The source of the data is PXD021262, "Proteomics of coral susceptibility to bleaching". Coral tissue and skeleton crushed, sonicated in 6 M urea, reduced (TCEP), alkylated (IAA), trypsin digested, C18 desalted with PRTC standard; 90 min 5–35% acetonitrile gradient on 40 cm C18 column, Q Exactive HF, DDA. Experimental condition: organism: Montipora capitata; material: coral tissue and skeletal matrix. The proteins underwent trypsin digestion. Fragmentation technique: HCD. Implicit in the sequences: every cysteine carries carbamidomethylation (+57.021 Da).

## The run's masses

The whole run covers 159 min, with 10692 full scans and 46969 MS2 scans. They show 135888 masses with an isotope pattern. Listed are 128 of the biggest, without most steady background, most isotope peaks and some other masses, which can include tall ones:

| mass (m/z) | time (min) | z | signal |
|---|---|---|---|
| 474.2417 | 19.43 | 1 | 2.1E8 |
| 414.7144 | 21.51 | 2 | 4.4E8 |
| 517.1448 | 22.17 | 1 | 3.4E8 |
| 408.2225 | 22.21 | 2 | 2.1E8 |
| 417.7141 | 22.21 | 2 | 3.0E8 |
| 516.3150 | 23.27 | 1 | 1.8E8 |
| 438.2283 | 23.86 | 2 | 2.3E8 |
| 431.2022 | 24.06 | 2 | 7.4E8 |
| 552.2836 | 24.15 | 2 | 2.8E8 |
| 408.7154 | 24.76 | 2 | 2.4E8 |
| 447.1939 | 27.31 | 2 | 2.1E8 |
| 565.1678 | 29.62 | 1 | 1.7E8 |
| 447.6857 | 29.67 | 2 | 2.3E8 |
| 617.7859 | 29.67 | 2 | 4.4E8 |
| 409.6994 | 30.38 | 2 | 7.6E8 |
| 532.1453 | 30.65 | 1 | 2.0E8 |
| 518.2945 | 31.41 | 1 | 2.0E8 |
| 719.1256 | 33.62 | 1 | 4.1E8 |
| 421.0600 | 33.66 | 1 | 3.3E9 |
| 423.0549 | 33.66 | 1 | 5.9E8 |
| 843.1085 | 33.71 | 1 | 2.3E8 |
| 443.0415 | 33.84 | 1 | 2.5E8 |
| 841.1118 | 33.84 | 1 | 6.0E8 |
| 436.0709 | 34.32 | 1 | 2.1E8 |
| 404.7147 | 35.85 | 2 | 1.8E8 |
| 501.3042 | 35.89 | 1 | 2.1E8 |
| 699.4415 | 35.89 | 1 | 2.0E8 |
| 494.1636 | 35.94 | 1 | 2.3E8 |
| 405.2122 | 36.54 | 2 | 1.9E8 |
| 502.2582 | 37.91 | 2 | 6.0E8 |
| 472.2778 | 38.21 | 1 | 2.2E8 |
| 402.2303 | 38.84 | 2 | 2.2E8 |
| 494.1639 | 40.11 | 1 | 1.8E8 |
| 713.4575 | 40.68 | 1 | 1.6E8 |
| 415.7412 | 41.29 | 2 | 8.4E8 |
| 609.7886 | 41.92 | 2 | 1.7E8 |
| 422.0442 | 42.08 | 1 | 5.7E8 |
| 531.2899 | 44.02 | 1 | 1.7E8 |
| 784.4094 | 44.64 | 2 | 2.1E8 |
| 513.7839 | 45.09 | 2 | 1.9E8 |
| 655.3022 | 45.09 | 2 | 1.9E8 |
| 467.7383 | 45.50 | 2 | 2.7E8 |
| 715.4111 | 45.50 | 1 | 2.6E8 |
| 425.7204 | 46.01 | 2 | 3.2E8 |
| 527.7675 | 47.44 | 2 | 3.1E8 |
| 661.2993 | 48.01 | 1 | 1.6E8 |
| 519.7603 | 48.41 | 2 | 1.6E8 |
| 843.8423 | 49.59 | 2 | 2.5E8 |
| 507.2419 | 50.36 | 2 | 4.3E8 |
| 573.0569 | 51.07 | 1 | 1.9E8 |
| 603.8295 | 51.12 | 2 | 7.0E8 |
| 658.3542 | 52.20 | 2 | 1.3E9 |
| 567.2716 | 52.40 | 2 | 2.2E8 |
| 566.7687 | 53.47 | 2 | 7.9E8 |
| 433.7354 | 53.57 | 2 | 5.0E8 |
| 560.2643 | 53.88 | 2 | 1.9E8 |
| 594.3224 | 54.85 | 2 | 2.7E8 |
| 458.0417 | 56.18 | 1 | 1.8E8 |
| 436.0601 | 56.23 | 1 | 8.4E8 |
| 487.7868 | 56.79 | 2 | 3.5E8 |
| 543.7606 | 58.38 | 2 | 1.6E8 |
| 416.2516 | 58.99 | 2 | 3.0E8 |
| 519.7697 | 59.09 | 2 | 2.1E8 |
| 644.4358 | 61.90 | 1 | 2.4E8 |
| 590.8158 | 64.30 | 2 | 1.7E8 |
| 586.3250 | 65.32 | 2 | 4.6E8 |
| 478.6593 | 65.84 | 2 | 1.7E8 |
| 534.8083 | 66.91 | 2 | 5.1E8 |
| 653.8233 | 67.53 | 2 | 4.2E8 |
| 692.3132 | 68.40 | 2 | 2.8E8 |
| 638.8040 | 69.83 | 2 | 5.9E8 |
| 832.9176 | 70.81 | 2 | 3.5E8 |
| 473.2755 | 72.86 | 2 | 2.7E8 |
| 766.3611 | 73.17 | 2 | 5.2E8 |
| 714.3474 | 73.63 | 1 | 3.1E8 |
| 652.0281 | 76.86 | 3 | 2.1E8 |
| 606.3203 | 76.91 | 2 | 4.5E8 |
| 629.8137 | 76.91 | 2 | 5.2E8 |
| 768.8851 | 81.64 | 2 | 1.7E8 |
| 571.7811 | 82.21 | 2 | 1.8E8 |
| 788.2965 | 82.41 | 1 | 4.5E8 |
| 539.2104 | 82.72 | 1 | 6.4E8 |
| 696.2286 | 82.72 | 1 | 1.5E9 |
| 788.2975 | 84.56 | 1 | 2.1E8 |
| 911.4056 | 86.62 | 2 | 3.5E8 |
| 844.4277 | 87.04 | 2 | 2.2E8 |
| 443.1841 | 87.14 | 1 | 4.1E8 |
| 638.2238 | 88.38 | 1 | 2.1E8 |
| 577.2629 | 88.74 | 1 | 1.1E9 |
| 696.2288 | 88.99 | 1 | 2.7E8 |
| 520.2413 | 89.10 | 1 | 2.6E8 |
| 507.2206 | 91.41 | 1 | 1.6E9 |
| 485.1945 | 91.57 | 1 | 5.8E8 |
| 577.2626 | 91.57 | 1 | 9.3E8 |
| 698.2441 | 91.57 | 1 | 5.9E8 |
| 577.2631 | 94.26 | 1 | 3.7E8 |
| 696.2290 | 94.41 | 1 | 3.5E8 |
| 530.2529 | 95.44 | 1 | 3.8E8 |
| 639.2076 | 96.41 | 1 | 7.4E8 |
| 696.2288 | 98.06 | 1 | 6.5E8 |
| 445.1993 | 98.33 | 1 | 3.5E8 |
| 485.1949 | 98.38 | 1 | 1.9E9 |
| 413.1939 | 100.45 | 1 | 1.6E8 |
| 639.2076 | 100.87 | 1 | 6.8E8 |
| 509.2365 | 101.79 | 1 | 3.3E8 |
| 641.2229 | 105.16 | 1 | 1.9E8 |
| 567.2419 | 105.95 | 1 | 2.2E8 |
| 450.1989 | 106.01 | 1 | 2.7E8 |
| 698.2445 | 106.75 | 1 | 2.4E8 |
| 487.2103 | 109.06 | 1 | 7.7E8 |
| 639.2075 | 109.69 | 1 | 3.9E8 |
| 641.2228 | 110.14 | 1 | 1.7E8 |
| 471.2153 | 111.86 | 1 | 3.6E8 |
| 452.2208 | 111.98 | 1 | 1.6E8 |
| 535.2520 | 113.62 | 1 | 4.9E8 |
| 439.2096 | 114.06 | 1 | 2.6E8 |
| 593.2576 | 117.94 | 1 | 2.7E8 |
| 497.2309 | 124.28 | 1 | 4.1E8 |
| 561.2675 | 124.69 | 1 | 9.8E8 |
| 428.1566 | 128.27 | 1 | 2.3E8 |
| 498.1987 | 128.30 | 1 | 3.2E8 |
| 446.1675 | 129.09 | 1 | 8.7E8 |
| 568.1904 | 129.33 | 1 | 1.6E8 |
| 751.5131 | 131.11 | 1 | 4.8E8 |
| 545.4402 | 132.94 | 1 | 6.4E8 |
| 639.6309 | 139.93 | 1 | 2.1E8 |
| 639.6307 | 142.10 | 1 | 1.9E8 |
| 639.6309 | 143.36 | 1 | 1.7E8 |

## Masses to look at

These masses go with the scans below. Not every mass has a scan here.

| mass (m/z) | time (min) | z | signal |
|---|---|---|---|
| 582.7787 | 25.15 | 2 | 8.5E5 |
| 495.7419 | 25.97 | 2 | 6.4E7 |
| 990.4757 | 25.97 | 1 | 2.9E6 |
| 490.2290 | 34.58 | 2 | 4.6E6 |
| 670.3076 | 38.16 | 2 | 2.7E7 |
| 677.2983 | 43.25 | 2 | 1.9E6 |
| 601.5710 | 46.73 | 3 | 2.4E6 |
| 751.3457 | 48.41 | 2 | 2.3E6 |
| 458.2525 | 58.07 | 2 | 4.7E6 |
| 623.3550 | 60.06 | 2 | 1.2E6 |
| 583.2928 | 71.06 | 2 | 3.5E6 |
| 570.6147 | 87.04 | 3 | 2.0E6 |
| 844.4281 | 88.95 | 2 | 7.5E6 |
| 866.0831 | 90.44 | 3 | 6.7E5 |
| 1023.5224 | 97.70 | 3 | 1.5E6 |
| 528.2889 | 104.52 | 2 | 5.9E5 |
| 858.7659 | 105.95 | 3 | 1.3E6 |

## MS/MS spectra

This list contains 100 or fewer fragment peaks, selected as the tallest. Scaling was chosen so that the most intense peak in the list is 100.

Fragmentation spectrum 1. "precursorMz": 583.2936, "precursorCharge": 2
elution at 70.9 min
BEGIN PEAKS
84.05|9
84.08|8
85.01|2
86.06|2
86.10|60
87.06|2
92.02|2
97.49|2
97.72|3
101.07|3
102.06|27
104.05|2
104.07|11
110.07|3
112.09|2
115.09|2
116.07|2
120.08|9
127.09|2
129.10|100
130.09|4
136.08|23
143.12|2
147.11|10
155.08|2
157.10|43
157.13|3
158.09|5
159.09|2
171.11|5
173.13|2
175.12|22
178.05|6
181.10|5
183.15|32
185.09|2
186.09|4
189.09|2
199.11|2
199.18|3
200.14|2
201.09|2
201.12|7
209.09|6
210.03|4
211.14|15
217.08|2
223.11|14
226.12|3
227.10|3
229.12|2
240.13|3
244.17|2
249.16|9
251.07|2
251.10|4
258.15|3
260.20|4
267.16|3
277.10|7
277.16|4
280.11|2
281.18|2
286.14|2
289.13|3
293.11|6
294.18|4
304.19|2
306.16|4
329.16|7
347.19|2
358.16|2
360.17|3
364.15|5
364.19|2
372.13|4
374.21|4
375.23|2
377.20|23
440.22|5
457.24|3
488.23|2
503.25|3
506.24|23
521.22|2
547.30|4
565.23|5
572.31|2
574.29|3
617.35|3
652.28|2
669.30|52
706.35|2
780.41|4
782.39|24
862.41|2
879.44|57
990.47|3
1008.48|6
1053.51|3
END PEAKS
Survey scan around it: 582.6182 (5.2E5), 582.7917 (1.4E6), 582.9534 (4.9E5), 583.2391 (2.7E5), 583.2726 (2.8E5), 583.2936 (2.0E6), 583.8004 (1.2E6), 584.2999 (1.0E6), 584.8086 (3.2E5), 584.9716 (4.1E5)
Fragment annotation:
* 84.05 = imm(E-H2O)
* 86.10 = imm(L/I)
* 102.06 = imm(E)
* 104.05 = imm(M)
* 112.09 = imm(R-NH3)
* 129.10 = a2
* 136.08 = imm(Y)
* 157.10 = b2
* 158.09 = y1-NH3
* 175.12 = y1
* 183.15 = internal PL-CO
* 199.11 = internal EP-CO
* 201.09 = internal EA
* 201.12 = internal VE-CO
* 209.09 = internal EP-H2O
* 211.14 = internal PL
* 227.10 = internal EP
* 229.12 = internal VE
* 249.16 = internal LY-CO
* 258.15 = a3
* 277.16 = internal LY
* 286.14 = b3
* 289.13 = y2-NH3
* 293.11 = internal YE
* 306.16 = y2
* 360.17 = y3-NH3
* 364.15 = internal YEA
* 374.21 = internal PLY
* 377.20 = y3
* 440.22 = y7++
* 488.23 = y4-H2O
* 503.25 = internal EPLY
* 506.24 = y4
* 574.29 = internal PLYEA
* 652.28 = y5-NH3
* 669.30 = y5
* 782.39 = y6
* 862.41 = y7-NH3
* 879.44 = y7
* 990.47 = b9
* 1008.48 = y8
Interpretation: GVEPLYEAMR isolated at M+1 0.99

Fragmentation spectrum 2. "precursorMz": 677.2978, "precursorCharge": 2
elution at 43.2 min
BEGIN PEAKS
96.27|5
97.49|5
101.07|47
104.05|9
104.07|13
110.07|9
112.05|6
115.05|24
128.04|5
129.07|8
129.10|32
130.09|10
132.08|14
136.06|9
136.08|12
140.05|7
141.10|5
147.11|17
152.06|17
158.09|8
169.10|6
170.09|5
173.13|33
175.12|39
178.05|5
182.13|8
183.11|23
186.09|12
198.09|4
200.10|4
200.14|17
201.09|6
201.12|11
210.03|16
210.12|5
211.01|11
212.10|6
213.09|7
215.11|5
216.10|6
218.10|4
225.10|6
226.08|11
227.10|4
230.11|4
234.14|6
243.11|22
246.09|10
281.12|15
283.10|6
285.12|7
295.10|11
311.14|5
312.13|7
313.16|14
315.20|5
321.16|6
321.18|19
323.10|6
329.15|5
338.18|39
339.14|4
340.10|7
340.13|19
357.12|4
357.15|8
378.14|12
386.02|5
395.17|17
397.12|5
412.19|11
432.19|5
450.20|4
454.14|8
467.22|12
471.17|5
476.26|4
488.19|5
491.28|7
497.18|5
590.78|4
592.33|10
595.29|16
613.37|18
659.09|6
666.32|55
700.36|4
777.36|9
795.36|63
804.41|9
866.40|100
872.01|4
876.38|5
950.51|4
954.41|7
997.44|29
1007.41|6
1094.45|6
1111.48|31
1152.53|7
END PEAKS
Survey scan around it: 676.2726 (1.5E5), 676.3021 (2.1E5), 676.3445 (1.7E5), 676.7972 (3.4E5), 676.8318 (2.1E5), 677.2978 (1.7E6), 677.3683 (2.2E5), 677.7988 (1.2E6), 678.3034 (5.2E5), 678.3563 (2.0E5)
Fragment annotation: none
Interpretation: no peptide assigned

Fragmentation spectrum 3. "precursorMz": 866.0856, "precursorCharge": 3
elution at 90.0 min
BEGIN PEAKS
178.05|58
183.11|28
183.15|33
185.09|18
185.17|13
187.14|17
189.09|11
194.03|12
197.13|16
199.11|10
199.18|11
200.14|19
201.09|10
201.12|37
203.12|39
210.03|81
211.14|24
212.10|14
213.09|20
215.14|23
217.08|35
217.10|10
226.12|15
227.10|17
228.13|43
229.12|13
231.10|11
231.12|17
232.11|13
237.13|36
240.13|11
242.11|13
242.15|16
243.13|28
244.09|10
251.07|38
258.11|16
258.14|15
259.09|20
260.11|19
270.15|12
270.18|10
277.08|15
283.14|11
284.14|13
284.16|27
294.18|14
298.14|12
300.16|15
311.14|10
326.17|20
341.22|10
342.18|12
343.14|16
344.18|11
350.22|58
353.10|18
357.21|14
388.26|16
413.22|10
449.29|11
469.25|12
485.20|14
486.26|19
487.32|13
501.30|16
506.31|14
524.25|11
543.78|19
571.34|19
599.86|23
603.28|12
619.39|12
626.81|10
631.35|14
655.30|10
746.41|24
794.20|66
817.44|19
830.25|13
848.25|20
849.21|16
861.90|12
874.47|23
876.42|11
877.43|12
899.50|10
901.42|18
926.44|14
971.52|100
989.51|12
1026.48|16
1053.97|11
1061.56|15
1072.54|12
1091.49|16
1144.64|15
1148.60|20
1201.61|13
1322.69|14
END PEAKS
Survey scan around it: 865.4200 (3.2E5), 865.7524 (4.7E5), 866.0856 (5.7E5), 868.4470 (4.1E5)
Fragment annotation:
* 203.12 = a2
* 231.12 = b2
* 388.26 = y4
* 486.26 = y11++
* 487.32 = y5
* 746.41 = y8
* 817.44 = y9
* 874.47 = y10
* 901.42 = b8
* 971.52 = y11
* 1201.61 = y13
Interpretation: MVEEPLMAAYCVTEPGAGSDVAGIK isolated at M+1 0.90

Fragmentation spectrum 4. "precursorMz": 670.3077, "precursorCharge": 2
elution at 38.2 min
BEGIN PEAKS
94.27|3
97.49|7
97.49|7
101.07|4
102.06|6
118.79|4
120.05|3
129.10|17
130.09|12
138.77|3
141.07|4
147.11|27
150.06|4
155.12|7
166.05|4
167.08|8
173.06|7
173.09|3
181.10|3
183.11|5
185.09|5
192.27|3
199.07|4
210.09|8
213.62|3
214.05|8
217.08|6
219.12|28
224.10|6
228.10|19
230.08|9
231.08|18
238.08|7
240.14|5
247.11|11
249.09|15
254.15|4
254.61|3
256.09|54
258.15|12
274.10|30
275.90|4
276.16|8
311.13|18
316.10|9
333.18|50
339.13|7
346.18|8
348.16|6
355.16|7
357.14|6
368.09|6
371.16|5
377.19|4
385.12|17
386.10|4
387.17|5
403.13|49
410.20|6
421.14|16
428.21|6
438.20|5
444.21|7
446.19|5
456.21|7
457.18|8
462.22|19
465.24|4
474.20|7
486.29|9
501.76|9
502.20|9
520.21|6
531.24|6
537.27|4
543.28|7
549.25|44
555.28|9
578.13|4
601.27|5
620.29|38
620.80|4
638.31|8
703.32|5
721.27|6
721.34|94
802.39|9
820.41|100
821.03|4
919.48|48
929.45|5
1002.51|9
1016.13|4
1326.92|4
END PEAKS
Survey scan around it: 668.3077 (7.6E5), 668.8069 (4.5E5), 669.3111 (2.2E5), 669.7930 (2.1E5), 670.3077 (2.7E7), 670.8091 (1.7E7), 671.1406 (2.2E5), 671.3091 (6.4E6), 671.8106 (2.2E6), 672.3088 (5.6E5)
Fragment annotation:
* 102.06 = imm(E)
* 129.10 = y1-H2O
* 130.09 = y1-NH3
* 147.11 = y1
* 173.06 = b2
* 173.09 = internal TA
* 199.07 = internal SE-H2O
* 217.08 = internal SE
* 219.12 = internal M[Oxidation]V-CO
* 231.08 = internal TM[Oxidation]-H2O
* 247.11 = internal M[Oxidation]V
* 249.09 = internal TM[Oxidation]
* 256.09 = b3-H2O
* 258.15 = y2-H2O
* 274.10 = b3
* 276.16 = y2
* 333.18 = y3
* 346.18 = internal M[Oxidation]VV
* 348.16 = internal TM[Oxidation]V
* 357.14 = b4-CH4SO
* 403.13 = b4-H2O
* 421.14 = b4
* 444.21 = y4-H2O
* 456.21 = b5-CH4SO
* 462.22 = y4
* 502.20 = b5-H2O
* 520.21 = b5
* 531.24 = y5-H2O
* 549.25 = y5
* 555.28 = b6-CH4SO
* 601.27 = b6-H2O
* 620.29 = y6
* 638.31 = precursor-CH4SO++
* 703.32 = y7-H2O
* 721.34 = y7
* 802.39 = y8-H2O
* 820.41 = y8
* 919.48 = y9
* 1002.51 = y10-CH4SO
Interpretation: DGTM[Oxidation]VVTASEGEK 0.99

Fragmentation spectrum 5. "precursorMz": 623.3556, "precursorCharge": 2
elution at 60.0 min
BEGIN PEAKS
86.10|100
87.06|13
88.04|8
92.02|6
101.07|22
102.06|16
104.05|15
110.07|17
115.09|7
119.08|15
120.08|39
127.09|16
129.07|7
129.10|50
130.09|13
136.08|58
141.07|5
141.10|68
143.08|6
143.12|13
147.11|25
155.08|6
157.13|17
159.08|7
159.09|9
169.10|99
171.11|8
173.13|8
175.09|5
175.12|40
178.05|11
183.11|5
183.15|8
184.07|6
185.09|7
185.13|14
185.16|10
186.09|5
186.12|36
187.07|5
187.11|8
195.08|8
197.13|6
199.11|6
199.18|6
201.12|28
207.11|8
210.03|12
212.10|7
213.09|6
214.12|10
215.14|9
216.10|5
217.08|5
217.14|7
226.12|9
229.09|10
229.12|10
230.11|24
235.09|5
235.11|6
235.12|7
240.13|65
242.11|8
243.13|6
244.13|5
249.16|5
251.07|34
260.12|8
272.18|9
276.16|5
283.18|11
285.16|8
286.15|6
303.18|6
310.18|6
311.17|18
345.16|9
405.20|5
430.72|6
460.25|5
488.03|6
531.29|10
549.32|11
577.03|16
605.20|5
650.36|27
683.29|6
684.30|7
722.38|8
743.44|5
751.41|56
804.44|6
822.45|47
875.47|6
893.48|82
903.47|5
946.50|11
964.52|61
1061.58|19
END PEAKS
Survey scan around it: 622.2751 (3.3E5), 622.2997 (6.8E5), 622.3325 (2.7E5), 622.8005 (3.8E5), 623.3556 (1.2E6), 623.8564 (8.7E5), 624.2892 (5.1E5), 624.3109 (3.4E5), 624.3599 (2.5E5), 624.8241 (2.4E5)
Fragment annotation:
* 86.10 = imm(L/I)
* 101.07 = imm(Q)
* 120.08 = imm(F)
* 157.13 = a2
* 175.12 = y1
* 185.13 = b2
* 214.12 = internal AAA
* 226.12 = internal AAT-H2O
* 240.13 = internal APA
* 244.13 = internal AAT
* 286.15 = y2-NH3
* 303.18 = y2
* 311.17 = internal APAA
* 531.29 = y10++
* 549.32 = y4
* 650.36 = y5
* 751.41 = y6
* 804.44 = y7-H2O
* 822.45 = y7
* 875.47 = y8-H2O
* 893.48 = y8
* 946.50 = y9-H2O
* 964.52 = y9
* 1061.58 = y10
Interpretation: LAPAAATTFVQR 0.99

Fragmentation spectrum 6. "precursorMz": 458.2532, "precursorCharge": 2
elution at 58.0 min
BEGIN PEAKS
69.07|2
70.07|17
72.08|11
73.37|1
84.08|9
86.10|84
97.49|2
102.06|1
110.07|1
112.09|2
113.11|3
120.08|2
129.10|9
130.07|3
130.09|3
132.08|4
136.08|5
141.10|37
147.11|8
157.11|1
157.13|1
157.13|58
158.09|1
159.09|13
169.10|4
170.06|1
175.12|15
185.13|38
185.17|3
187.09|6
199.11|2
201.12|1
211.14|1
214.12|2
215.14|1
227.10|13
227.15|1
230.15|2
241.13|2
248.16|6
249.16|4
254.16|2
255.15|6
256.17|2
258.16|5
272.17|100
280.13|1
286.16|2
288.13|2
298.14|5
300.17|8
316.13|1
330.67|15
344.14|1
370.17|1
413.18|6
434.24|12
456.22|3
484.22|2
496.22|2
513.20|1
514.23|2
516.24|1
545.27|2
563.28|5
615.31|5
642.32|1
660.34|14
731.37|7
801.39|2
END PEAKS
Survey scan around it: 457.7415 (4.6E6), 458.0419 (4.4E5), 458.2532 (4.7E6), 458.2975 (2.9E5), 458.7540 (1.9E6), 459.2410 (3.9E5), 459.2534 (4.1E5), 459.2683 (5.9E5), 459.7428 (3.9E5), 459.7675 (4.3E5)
Fragment annotation:
* 70.07 = imm(P)
* 84.08 = imm(K-NH3)
* 86.10 = imm(L/I)
* 102.06 = imm(E)
* 129.10 = y1-H2O
* 130.09 = y1-NH3
* 141.10 = internal AP-CO
* 147.11 = y1
* 157.13 = a2
* 159.09 = imm(W)
* 169.10 = internal AP
* 185.13 = b2
* 199.11 = internal PE-CO
* 227.10 = internal PE
* 230.15 = y2-H2O
* 248.16 = y2
* 256.17 = b3
* 280.13 = internal APE-H2O
* 288.13 = internal WT
* 298.14 = internal APE
* 316.13 = internal EW
* 330.67 = y5++
* 413.18 = internal PEW
* 434.24 = y3
* 484.22 = internal APEW
* 514.23 = internal PEWT
* 545.27 = y4-H2O
* 563.28 = y4
* 642.32 = y5-H2O
* 660.34 = y5
* 731.37 = y6
Interpretation: ALAPEWTK 0.99

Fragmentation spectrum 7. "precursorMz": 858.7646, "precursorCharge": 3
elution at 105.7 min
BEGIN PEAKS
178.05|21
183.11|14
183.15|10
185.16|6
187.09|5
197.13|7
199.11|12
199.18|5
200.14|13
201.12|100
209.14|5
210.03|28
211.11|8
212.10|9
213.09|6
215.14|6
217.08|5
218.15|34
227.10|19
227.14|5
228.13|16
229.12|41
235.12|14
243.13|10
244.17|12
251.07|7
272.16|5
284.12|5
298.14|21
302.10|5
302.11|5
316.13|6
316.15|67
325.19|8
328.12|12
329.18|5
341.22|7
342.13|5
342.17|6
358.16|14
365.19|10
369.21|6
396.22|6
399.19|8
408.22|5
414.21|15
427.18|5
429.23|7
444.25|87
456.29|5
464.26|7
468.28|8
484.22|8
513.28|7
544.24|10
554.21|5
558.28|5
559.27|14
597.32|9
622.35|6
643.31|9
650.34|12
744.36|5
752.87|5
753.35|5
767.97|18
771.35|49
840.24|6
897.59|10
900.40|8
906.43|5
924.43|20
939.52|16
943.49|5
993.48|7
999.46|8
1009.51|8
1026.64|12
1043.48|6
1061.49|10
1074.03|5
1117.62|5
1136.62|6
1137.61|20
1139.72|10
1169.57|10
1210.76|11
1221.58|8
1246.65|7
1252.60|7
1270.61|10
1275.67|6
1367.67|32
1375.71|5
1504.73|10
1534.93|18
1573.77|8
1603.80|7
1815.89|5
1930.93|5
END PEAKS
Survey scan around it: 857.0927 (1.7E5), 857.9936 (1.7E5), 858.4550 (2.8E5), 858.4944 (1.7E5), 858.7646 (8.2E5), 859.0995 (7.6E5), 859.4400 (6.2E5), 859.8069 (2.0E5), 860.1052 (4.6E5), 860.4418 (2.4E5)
Fragment annotation:
* 183.11 = b2-H2O
* 199.11 = internal PT
* 200.14 = y2-H2O
* 201.12 = b2
* 213.09 = internal PD
* 215.14 = internal LE-CO
* 218.15 = y2
* 227.10 = internal EP
* 228.13 = internal VQ
* 229.12 = internal ID
* 235.12 = internal HP
* 243.13 = internal LE
* 272.16 = internal TGL
* 298.14 = b3-H2O
* 316.13 = internal EW
* 316.15 = b3
* 328.12 = internal PDD
* 329.18 = y3-H2O
* 342.13 = internal EPD
* 358.16 = internal DLE
* 365.19 = internal QVH
* 369.21 = internal PTGL
* 414.21 = internal WVQ
* 429.23 = b4
* 444.25 = y4
* 464.26 = internal VQVH
* 468.28 = internal PTGLV
* 513.28 = internal WVQV
* 544.24 = internal DLEW
* 554.21 = internal PDDPE
* 558.28 = b5
* 559.27 = y5
* 597.32 = internal PTGLVE
* 744.36 = b6
* 752.87 = y14++
* 753.35 = y7-H2O
* 771.35 = y7
* 900.40 = y8
* 999.46 = y9
* 1169.57 = y11
* 1252.60 = y12-H2O
* 1270.61 = y12
* 1367.67 = y13
* 1504.73 = y14
* 1603.80 = y15
Interpretation: SIDLEWVQVHPTGLVEPDDPEAK 0.99

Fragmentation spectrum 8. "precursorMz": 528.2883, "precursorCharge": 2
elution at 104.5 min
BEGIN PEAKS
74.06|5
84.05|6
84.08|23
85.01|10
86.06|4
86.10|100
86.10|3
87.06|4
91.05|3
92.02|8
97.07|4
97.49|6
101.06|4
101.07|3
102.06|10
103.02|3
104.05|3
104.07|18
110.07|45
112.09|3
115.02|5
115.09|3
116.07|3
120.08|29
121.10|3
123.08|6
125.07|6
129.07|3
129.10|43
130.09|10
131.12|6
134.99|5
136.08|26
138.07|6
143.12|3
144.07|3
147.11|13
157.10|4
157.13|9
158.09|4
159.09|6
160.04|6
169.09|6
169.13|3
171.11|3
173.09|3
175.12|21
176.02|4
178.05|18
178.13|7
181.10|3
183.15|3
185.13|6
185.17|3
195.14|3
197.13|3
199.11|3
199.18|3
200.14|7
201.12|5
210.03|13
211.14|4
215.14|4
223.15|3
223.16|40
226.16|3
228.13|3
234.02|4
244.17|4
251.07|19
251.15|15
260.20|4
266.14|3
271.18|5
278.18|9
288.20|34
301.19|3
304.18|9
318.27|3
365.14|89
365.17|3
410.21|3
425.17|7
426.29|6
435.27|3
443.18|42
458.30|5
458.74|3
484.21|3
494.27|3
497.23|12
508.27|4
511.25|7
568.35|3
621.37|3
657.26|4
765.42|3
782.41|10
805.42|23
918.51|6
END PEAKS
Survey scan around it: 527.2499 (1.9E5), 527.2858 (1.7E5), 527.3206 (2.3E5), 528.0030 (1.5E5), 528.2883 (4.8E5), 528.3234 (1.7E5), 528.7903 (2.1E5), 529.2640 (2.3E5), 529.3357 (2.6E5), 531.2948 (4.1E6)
Fragment annotation:
* 86.10 = imm(L/I)
* 104.05 = imm(M)
* 110.07 = imm(H)
* 112.09 = imm(R-NH3)
* 158.09 = y1-NH3
* 175.12 = y1
* 223.16 = a2
* 251.15 = b2
* 271.18 = y2-NH3
* 288.20 = y2
* 304.18 = b3-H2O
* 435.27 = b4
* 805.42 = y7
* 918.51 = y8
Interpretation: HIAIMSDLR 0.95

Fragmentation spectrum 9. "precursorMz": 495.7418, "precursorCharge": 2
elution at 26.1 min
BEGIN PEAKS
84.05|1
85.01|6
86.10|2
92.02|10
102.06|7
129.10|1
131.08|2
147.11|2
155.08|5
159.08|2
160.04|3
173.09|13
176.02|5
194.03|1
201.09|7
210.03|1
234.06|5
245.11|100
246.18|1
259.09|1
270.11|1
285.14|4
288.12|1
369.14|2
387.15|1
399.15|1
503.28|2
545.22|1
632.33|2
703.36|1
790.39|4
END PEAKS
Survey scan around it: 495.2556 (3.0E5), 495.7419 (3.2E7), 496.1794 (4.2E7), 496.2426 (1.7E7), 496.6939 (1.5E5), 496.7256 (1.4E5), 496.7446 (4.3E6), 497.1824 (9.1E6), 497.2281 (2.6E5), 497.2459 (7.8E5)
Fragment annotation:
* 84.05 = imm(E-H2O)
* 102.06 = imm(E)
* 129.10 = y1-H2O
* 147.11 = y1
* 173.09 = a2
* 201.09 = b2
* 246.18 = y2
* 270.11 = b3-H2O
* 288.12 = b3
* 503.28 = y4
* 632.33 = y5
* 703.36 = y6
* 790.39 = y7
Interpretation: AESAEEQVK 0.99

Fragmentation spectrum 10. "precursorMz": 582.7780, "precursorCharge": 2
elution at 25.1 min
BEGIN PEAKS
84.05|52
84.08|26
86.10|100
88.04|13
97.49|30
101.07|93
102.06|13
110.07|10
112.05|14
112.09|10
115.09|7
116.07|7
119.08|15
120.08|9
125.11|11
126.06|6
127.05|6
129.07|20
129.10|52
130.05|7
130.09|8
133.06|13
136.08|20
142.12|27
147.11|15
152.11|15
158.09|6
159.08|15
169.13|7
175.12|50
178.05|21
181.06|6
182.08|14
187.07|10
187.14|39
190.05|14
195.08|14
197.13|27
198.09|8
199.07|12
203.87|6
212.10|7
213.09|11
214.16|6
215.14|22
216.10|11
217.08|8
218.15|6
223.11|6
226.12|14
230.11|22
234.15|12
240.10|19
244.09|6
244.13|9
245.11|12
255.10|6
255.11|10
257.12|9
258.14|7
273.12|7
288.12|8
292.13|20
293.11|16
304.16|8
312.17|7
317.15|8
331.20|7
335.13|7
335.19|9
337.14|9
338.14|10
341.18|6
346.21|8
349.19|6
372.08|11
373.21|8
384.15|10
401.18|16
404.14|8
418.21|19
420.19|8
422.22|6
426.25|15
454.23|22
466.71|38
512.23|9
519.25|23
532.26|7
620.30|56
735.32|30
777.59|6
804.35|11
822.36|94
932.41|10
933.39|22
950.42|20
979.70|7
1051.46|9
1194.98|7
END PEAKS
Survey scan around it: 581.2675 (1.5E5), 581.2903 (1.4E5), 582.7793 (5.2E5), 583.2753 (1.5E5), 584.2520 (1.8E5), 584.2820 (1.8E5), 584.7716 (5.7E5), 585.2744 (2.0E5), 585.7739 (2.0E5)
Fragment annotation:
* 84.05 = imm(E-H2O)
* 86.10 = imm(L/I)
* 88.04 = imm(D)
* 101.07 = imm(Q)
* 102.06 = imm(E)
* 112.09 = imm(R-NH3)
* 158.09 = y1-NH3
* 175.12 = y1
* 187.14 = a2
* 197.13 = b2-H2O
* 215.14 = b2
* 304.16 = y2
* 317.15 = internal TQS
* 401.18 = y3-NH3
* 418.21 = y3
* 466.71 = y8-H2O++
* 519.25 = y4
* 620.30 = y5
* 735.32 = y6
* 804.35 = y7-H2O
* 822.36 = y7
* 932.41 = y8-H2O
* 933.39 = y8-NH3
* 950.42 = y8
* 1051.46 = y9
Interpretation: LTQSDTTNER 0.99

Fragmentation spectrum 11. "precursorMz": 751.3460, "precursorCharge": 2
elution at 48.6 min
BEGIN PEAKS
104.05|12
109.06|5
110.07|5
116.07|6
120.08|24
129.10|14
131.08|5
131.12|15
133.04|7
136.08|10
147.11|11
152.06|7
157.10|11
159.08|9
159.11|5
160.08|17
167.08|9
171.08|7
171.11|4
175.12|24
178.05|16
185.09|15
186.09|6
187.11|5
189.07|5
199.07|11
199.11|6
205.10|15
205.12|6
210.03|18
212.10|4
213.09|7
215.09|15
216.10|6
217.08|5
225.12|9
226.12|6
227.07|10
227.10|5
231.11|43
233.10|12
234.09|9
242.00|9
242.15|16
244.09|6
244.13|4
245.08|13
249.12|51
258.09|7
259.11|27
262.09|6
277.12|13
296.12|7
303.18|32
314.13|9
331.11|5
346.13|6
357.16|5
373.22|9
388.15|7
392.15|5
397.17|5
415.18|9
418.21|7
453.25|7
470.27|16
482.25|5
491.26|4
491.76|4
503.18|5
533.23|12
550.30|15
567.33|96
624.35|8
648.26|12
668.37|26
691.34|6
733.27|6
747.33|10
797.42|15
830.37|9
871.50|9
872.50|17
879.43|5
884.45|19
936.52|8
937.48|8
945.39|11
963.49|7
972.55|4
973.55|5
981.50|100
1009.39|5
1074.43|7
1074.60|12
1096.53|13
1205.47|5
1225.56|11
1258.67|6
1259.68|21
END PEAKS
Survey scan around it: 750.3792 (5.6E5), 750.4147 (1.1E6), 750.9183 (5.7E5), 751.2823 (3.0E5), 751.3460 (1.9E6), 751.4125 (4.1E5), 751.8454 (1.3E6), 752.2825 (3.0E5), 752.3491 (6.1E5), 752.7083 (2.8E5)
Fragment annotation:
* 120.08 = imm(F)
* 157.10 = internal PS-CO
* 167.08 = internal PS-H2O
* 171.11 = internal TP-CO
* 175.12 = y1
* 185.09 = internal PS
* 199.07 = internal SE-H2O
* 199.11 = internal TP
* 213.09 = internal DP
* 217.08 = internal SE
* 227.07 = internal ED-H2O
* 245.08 = internal ED
* 249.12 = a2
* 259.11 = b2-H2O
* 277.12 = b2
* 296.12 = internal PSE-H2O
* 314.13 = internal PSE
* 373.22 = y3
* 388.15 = b3-H2O
* 392.15 = internal FED
* 415.18 = internal PSET
* 453.25 = y4-NH3
* 470.27 = y4
* 482.25 = y9-H2O++
* 491.26 = y9++
* 491.76 = y9++ M+1
* 503.18 = b4-H2O
* 550.30 = y5-NH3
* 567.33 = y5
* 668.37 = y6
* 797.42 = y7
* 884.45 = y8
* 963.49 = y9-H2O
* 981.50 = y9
* 1096.53 = y10
* 1225.56 = y11
Interpretation: EFEDPSETPPPTR 0.99

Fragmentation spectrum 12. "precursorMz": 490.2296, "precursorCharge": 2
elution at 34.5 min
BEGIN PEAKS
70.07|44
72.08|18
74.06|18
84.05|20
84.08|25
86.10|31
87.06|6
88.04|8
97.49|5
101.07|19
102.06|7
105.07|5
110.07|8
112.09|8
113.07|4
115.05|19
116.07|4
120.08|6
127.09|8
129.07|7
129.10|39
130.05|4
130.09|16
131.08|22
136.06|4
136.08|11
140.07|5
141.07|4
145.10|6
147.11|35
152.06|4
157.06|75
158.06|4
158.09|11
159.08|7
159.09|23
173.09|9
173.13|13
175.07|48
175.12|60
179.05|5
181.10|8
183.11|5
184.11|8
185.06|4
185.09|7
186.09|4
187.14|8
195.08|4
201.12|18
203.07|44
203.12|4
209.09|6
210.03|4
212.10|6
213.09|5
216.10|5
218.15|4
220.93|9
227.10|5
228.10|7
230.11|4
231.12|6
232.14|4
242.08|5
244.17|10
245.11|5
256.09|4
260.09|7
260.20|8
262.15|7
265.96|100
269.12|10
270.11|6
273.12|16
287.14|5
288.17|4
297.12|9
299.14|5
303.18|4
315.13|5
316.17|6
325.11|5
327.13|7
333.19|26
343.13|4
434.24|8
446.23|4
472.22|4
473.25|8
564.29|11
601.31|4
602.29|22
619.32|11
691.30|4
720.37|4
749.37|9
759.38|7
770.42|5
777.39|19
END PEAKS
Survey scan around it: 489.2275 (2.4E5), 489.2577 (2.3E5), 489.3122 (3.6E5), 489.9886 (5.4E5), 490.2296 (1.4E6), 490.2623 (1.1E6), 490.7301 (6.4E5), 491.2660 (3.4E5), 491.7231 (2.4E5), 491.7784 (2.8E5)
Fragment annotation:
* 74.06 = imm(T)
* 84.05 = imm(Q-NH3)
* 84.08 = imm(K-NH3)
* 88.04 = imm(D)
* 101.07 = imm(Q)
* 129.10 = y1-H2O
* 130.09 = y1-NH3
* 147.11 = y1
* 159.09 = imm(W)
* 175.07 = a2
* 185.06 = b2-H2O
* 203.07 = b2
* 242.08 = b3-H2O
* 260.09 = b3
* 269.12 = internal GTQ-H2O
* 287.14 = internal GTQ
* 316.17 = y2-NH3
* 333.19 = y2
* 343.13 = b4-H2O
* 434.24 = y3
* 473.25 = y4-H2O
* 601.31 = y5-H2O
* 602.29 = y5-NH3
* 619.32 = y5
* 720.37 = y6
* 759.38 = y7-H2O
* 777.39 = y7
Interpretation: SDGTQGTWK 0.99

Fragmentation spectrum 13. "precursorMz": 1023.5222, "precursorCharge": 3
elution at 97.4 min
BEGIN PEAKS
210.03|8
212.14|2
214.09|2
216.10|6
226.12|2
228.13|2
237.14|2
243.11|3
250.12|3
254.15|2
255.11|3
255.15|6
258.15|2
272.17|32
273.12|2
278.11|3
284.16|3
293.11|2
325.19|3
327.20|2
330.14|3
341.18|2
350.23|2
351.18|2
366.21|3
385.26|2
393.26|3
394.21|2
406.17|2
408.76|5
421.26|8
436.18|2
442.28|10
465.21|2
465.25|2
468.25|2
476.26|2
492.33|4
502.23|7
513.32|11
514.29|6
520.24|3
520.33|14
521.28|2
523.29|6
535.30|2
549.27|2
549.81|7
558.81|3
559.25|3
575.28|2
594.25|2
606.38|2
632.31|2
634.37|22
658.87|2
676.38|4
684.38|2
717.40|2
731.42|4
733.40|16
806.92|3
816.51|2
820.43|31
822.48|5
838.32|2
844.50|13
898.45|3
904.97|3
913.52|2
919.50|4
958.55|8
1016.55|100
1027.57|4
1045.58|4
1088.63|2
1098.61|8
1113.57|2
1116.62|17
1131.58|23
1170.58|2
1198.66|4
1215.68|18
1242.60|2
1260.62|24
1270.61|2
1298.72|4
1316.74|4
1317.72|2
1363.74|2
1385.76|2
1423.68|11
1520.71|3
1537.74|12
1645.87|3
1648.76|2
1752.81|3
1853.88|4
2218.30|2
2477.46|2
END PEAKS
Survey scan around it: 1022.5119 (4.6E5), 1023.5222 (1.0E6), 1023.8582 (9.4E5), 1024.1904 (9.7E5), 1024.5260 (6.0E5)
Fragment annotation: none
Interpretation: not identified

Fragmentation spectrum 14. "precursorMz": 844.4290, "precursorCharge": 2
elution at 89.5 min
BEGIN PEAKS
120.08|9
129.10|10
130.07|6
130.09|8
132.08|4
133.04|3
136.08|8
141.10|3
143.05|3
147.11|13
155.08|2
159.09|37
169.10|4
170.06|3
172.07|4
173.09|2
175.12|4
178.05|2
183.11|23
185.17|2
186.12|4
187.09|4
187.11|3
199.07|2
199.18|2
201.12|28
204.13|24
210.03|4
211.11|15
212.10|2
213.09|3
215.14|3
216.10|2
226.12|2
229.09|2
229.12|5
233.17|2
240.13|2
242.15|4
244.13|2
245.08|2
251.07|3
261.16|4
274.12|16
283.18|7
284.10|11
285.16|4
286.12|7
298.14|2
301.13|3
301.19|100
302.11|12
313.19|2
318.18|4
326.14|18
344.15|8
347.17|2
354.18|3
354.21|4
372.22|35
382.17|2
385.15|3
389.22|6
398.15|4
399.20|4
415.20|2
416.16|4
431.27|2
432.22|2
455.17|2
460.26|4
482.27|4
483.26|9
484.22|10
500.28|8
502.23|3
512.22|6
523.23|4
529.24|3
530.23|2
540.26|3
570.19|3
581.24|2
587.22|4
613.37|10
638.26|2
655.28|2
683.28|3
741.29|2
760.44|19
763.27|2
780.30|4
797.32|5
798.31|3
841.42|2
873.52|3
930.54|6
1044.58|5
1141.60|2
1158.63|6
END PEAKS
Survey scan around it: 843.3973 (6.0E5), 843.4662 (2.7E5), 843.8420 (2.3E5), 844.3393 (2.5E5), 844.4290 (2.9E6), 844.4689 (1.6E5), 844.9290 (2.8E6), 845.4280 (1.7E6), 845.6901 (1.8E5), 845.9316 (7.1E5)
Fragment annotation:
* 120.08 = imm(F)
* 129.10 = y1-H2O
* 130.09 = y1-NH3
* 141.10 = internal AP-CO
* 147.11 = y1
* 155.08 = internal PG
* 159.09 = imm(W)
* 169.10 = internal AP
* 172.07 = internal NG
* 186.12 = y2-H2O
* 187.11 = y2-NH3
* 201.12 = a2
* 204.13 = y2
* 211.11 = b2-H2O
* 226.12 = internal APG
* 229.09 = internal NN
* 229.12 = b2
* 233.17 = internal IF-CO
* 242.15 = internal LQ
* 261.16 = internal IF
* 274.12 = internal DW-CO
* 283.18 = y3-H2O
* 285.16 = internal NGI
* 286.12 = internal NNG
* 301.13 = internal WN
* 301.19 = y3
* 302.11 = internal DW
* 313.19 = internal LQA
* 318.18 = internal GIF
* 326.14 = b3-H2O
* 344.15 = b3
* 354.18 = internal QAPG
* 354.21 = y4-H2O
* 372.22 = y4
* 389.22 = internal FLQ
* 399.20 = internal NNGI
* 416.16 = internal DWN
* 431.27 = internal GIFL
* 432.22 = internal NGIF
* 460.26 = internal FLQA
* 483.26 = y5-NH3
* 500.28 = y5
* 502.23 = a4
* 512.22 = b4-H2O
* 530.23 = b4
* 613.37 = y6
* 741.29 = b6-NH3
* 760.44 = y7
* 797.32 = b7-H2O
* 798.31 = b7-NH3
* 873.52 = y8
* 930.54 = y9
* 1044.58 = y10
* 1141.60 = y11-NH3
* 1158.63 = y11
Interpretation: EVDWNNGIFLQAPGK 0.99

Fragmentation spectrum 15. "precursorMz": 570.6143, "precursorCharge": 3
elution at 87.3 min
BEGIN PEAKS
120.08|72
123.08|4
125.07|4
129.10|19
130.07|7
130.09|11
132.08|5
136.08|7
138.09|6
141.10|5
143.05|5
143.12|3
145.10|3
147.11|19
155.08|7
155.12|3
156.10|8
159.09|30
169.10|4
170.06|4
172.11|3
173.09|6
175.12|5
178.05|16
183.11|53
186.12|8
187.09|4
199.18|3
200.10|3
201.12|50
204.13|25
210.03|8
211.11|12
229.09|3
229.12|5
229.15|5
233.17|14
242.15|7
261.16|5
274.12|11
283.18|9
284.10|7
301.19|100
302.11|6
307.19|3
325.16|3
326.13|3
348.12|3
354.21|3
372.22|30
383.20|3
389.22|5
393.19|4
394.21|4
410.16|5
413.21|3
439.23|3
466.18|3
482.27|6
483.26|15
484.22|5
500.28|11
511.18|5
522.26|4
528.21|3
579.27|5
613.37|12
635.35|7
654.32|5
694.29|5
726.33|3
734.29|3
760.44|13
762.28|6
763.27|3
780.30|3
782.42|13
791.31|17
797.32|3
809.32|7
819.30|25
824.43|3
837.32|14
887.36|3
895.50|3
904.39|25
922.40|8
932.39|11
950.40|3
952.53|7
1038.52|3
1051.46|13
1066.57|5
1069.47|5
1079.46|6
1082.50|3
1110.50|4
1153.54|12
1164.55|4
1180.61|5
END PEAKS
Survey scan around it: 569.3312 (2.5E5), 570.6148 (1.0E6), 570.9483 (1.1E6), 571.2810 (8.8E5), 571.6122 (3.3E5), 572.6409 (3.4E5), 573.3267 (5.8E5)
Fragment annotation: none
Interpretation: none found

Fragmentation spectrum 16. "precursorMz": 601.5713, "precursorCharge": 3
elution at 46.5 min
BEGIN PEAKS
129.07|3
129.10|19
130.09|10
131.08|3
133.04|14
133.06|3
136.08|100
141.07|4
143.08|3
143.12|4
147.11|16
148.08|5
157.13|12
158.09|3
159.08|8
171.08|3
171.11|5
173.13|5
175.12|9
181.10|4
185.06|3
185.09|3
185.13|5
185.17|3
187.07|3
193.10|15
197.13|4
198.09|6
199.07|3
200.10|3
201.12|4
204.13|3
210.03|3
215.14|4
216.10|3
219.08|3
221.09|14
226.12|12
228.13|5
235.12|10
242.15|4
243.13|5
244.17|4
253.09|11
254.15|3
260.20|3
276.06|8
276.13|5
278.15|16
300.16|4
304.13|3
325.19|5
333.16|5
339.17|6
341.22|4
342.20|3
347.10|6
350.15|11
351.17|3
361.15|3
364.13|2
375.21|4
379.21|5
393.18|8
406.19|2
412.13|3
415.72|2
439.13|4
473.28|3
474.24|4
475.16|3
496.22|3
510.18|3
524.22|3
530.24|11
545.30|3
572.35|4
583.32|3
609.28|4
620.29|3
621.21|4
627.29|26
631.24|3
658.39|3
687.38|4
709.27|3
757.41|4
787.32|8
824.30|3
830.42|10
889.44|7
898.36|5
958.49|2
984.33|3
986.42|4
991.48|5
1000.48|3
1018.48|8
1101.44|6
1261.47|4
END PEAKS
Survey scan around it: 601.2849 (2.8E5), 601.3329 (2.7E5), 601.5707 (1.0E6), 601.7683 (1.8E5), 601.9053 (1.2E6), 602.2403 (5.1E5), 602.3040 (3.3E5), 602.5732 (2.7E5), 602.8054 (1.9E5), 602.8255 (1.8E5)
Fragment annotation:
* 129.10 = y1-H2O
* 130.09 = y1-NH3
* 131.08 = internal GT-CO
* 133.04 = imm(C(cam))
* 136.08 = imm(Y)
* 141.07 = internal GT-H2O
* 147.11 = y1
* 159.08 = internal GT
* 187.07 = internal DA
* 193.10 = a2
* 198.09 = internal GTG-H2O
* 200.10 = internal AQ
* 216.10 = internal GTG
* 221.09 = b2
* 235.12 = internal PH
* 253.09 = internal HD
* 276.06 = internal CD
* 278.15 = y2
* 304.13 = b3-H2O
* 347.10 = internal CDA
* 350.15 = internal PHD
* 361.15 = b4-H2O
* 393.18 = y3
* 439.13 = internal YCD
* 475.16 = internal CDAQ
* 510.18 = internal CPHD
* 524.22 = b5-H2O
* 530.24 = y4
* 609.28 = y5-H2O
* 627.29 = y5
* 631.24 = y10++
* 787.32 = y6
* 898.36 = y7-NH3
* 986.42 = y8
* 1101.44 = y9
* 1261.47 = y10
Interpretation: YGTGYCDAQCPHDMK 0.99

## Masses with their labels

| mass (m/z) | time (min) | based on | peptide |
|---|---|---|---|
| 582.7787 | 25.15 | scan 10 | LTQSDTTNER |
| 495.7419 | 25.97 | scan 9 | AESAEEQVK |
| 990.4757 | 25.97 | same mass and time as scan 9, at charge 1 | AESAEEQVK |
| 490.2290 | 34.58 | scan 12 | SDGTQGTWK |
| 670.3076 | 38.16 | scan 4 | DGTM[Oxidation]VVTASEGEK |
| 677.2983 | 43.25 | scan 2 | unknown |
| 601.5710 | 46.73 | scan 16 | YGTGYCDAQCPHDMK |
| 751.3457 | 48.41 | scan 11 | EFEDPSETPPPTR |
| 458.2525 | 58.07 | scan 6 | ALAPEWTK |
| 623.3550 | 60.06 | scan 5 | LAPAAATTFVQR |
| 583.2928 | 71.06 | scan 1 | GVEPLYEAMR isolated at M+1 |
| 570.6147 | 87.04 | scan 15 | unknown |
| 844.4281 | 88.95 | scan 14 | EVDWNNGIFLQAPGK |
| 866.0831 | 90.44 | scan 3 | MVEEPLMAAYCVTEPGAGSDVAGIK isolated at M+1 |
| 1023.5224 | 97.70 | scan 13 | unknown |
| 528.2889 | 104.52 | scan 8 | HIAIMSDLR |
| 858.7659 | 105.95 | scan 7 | SIDLEWVQVHPTGLVEPDDPEAK |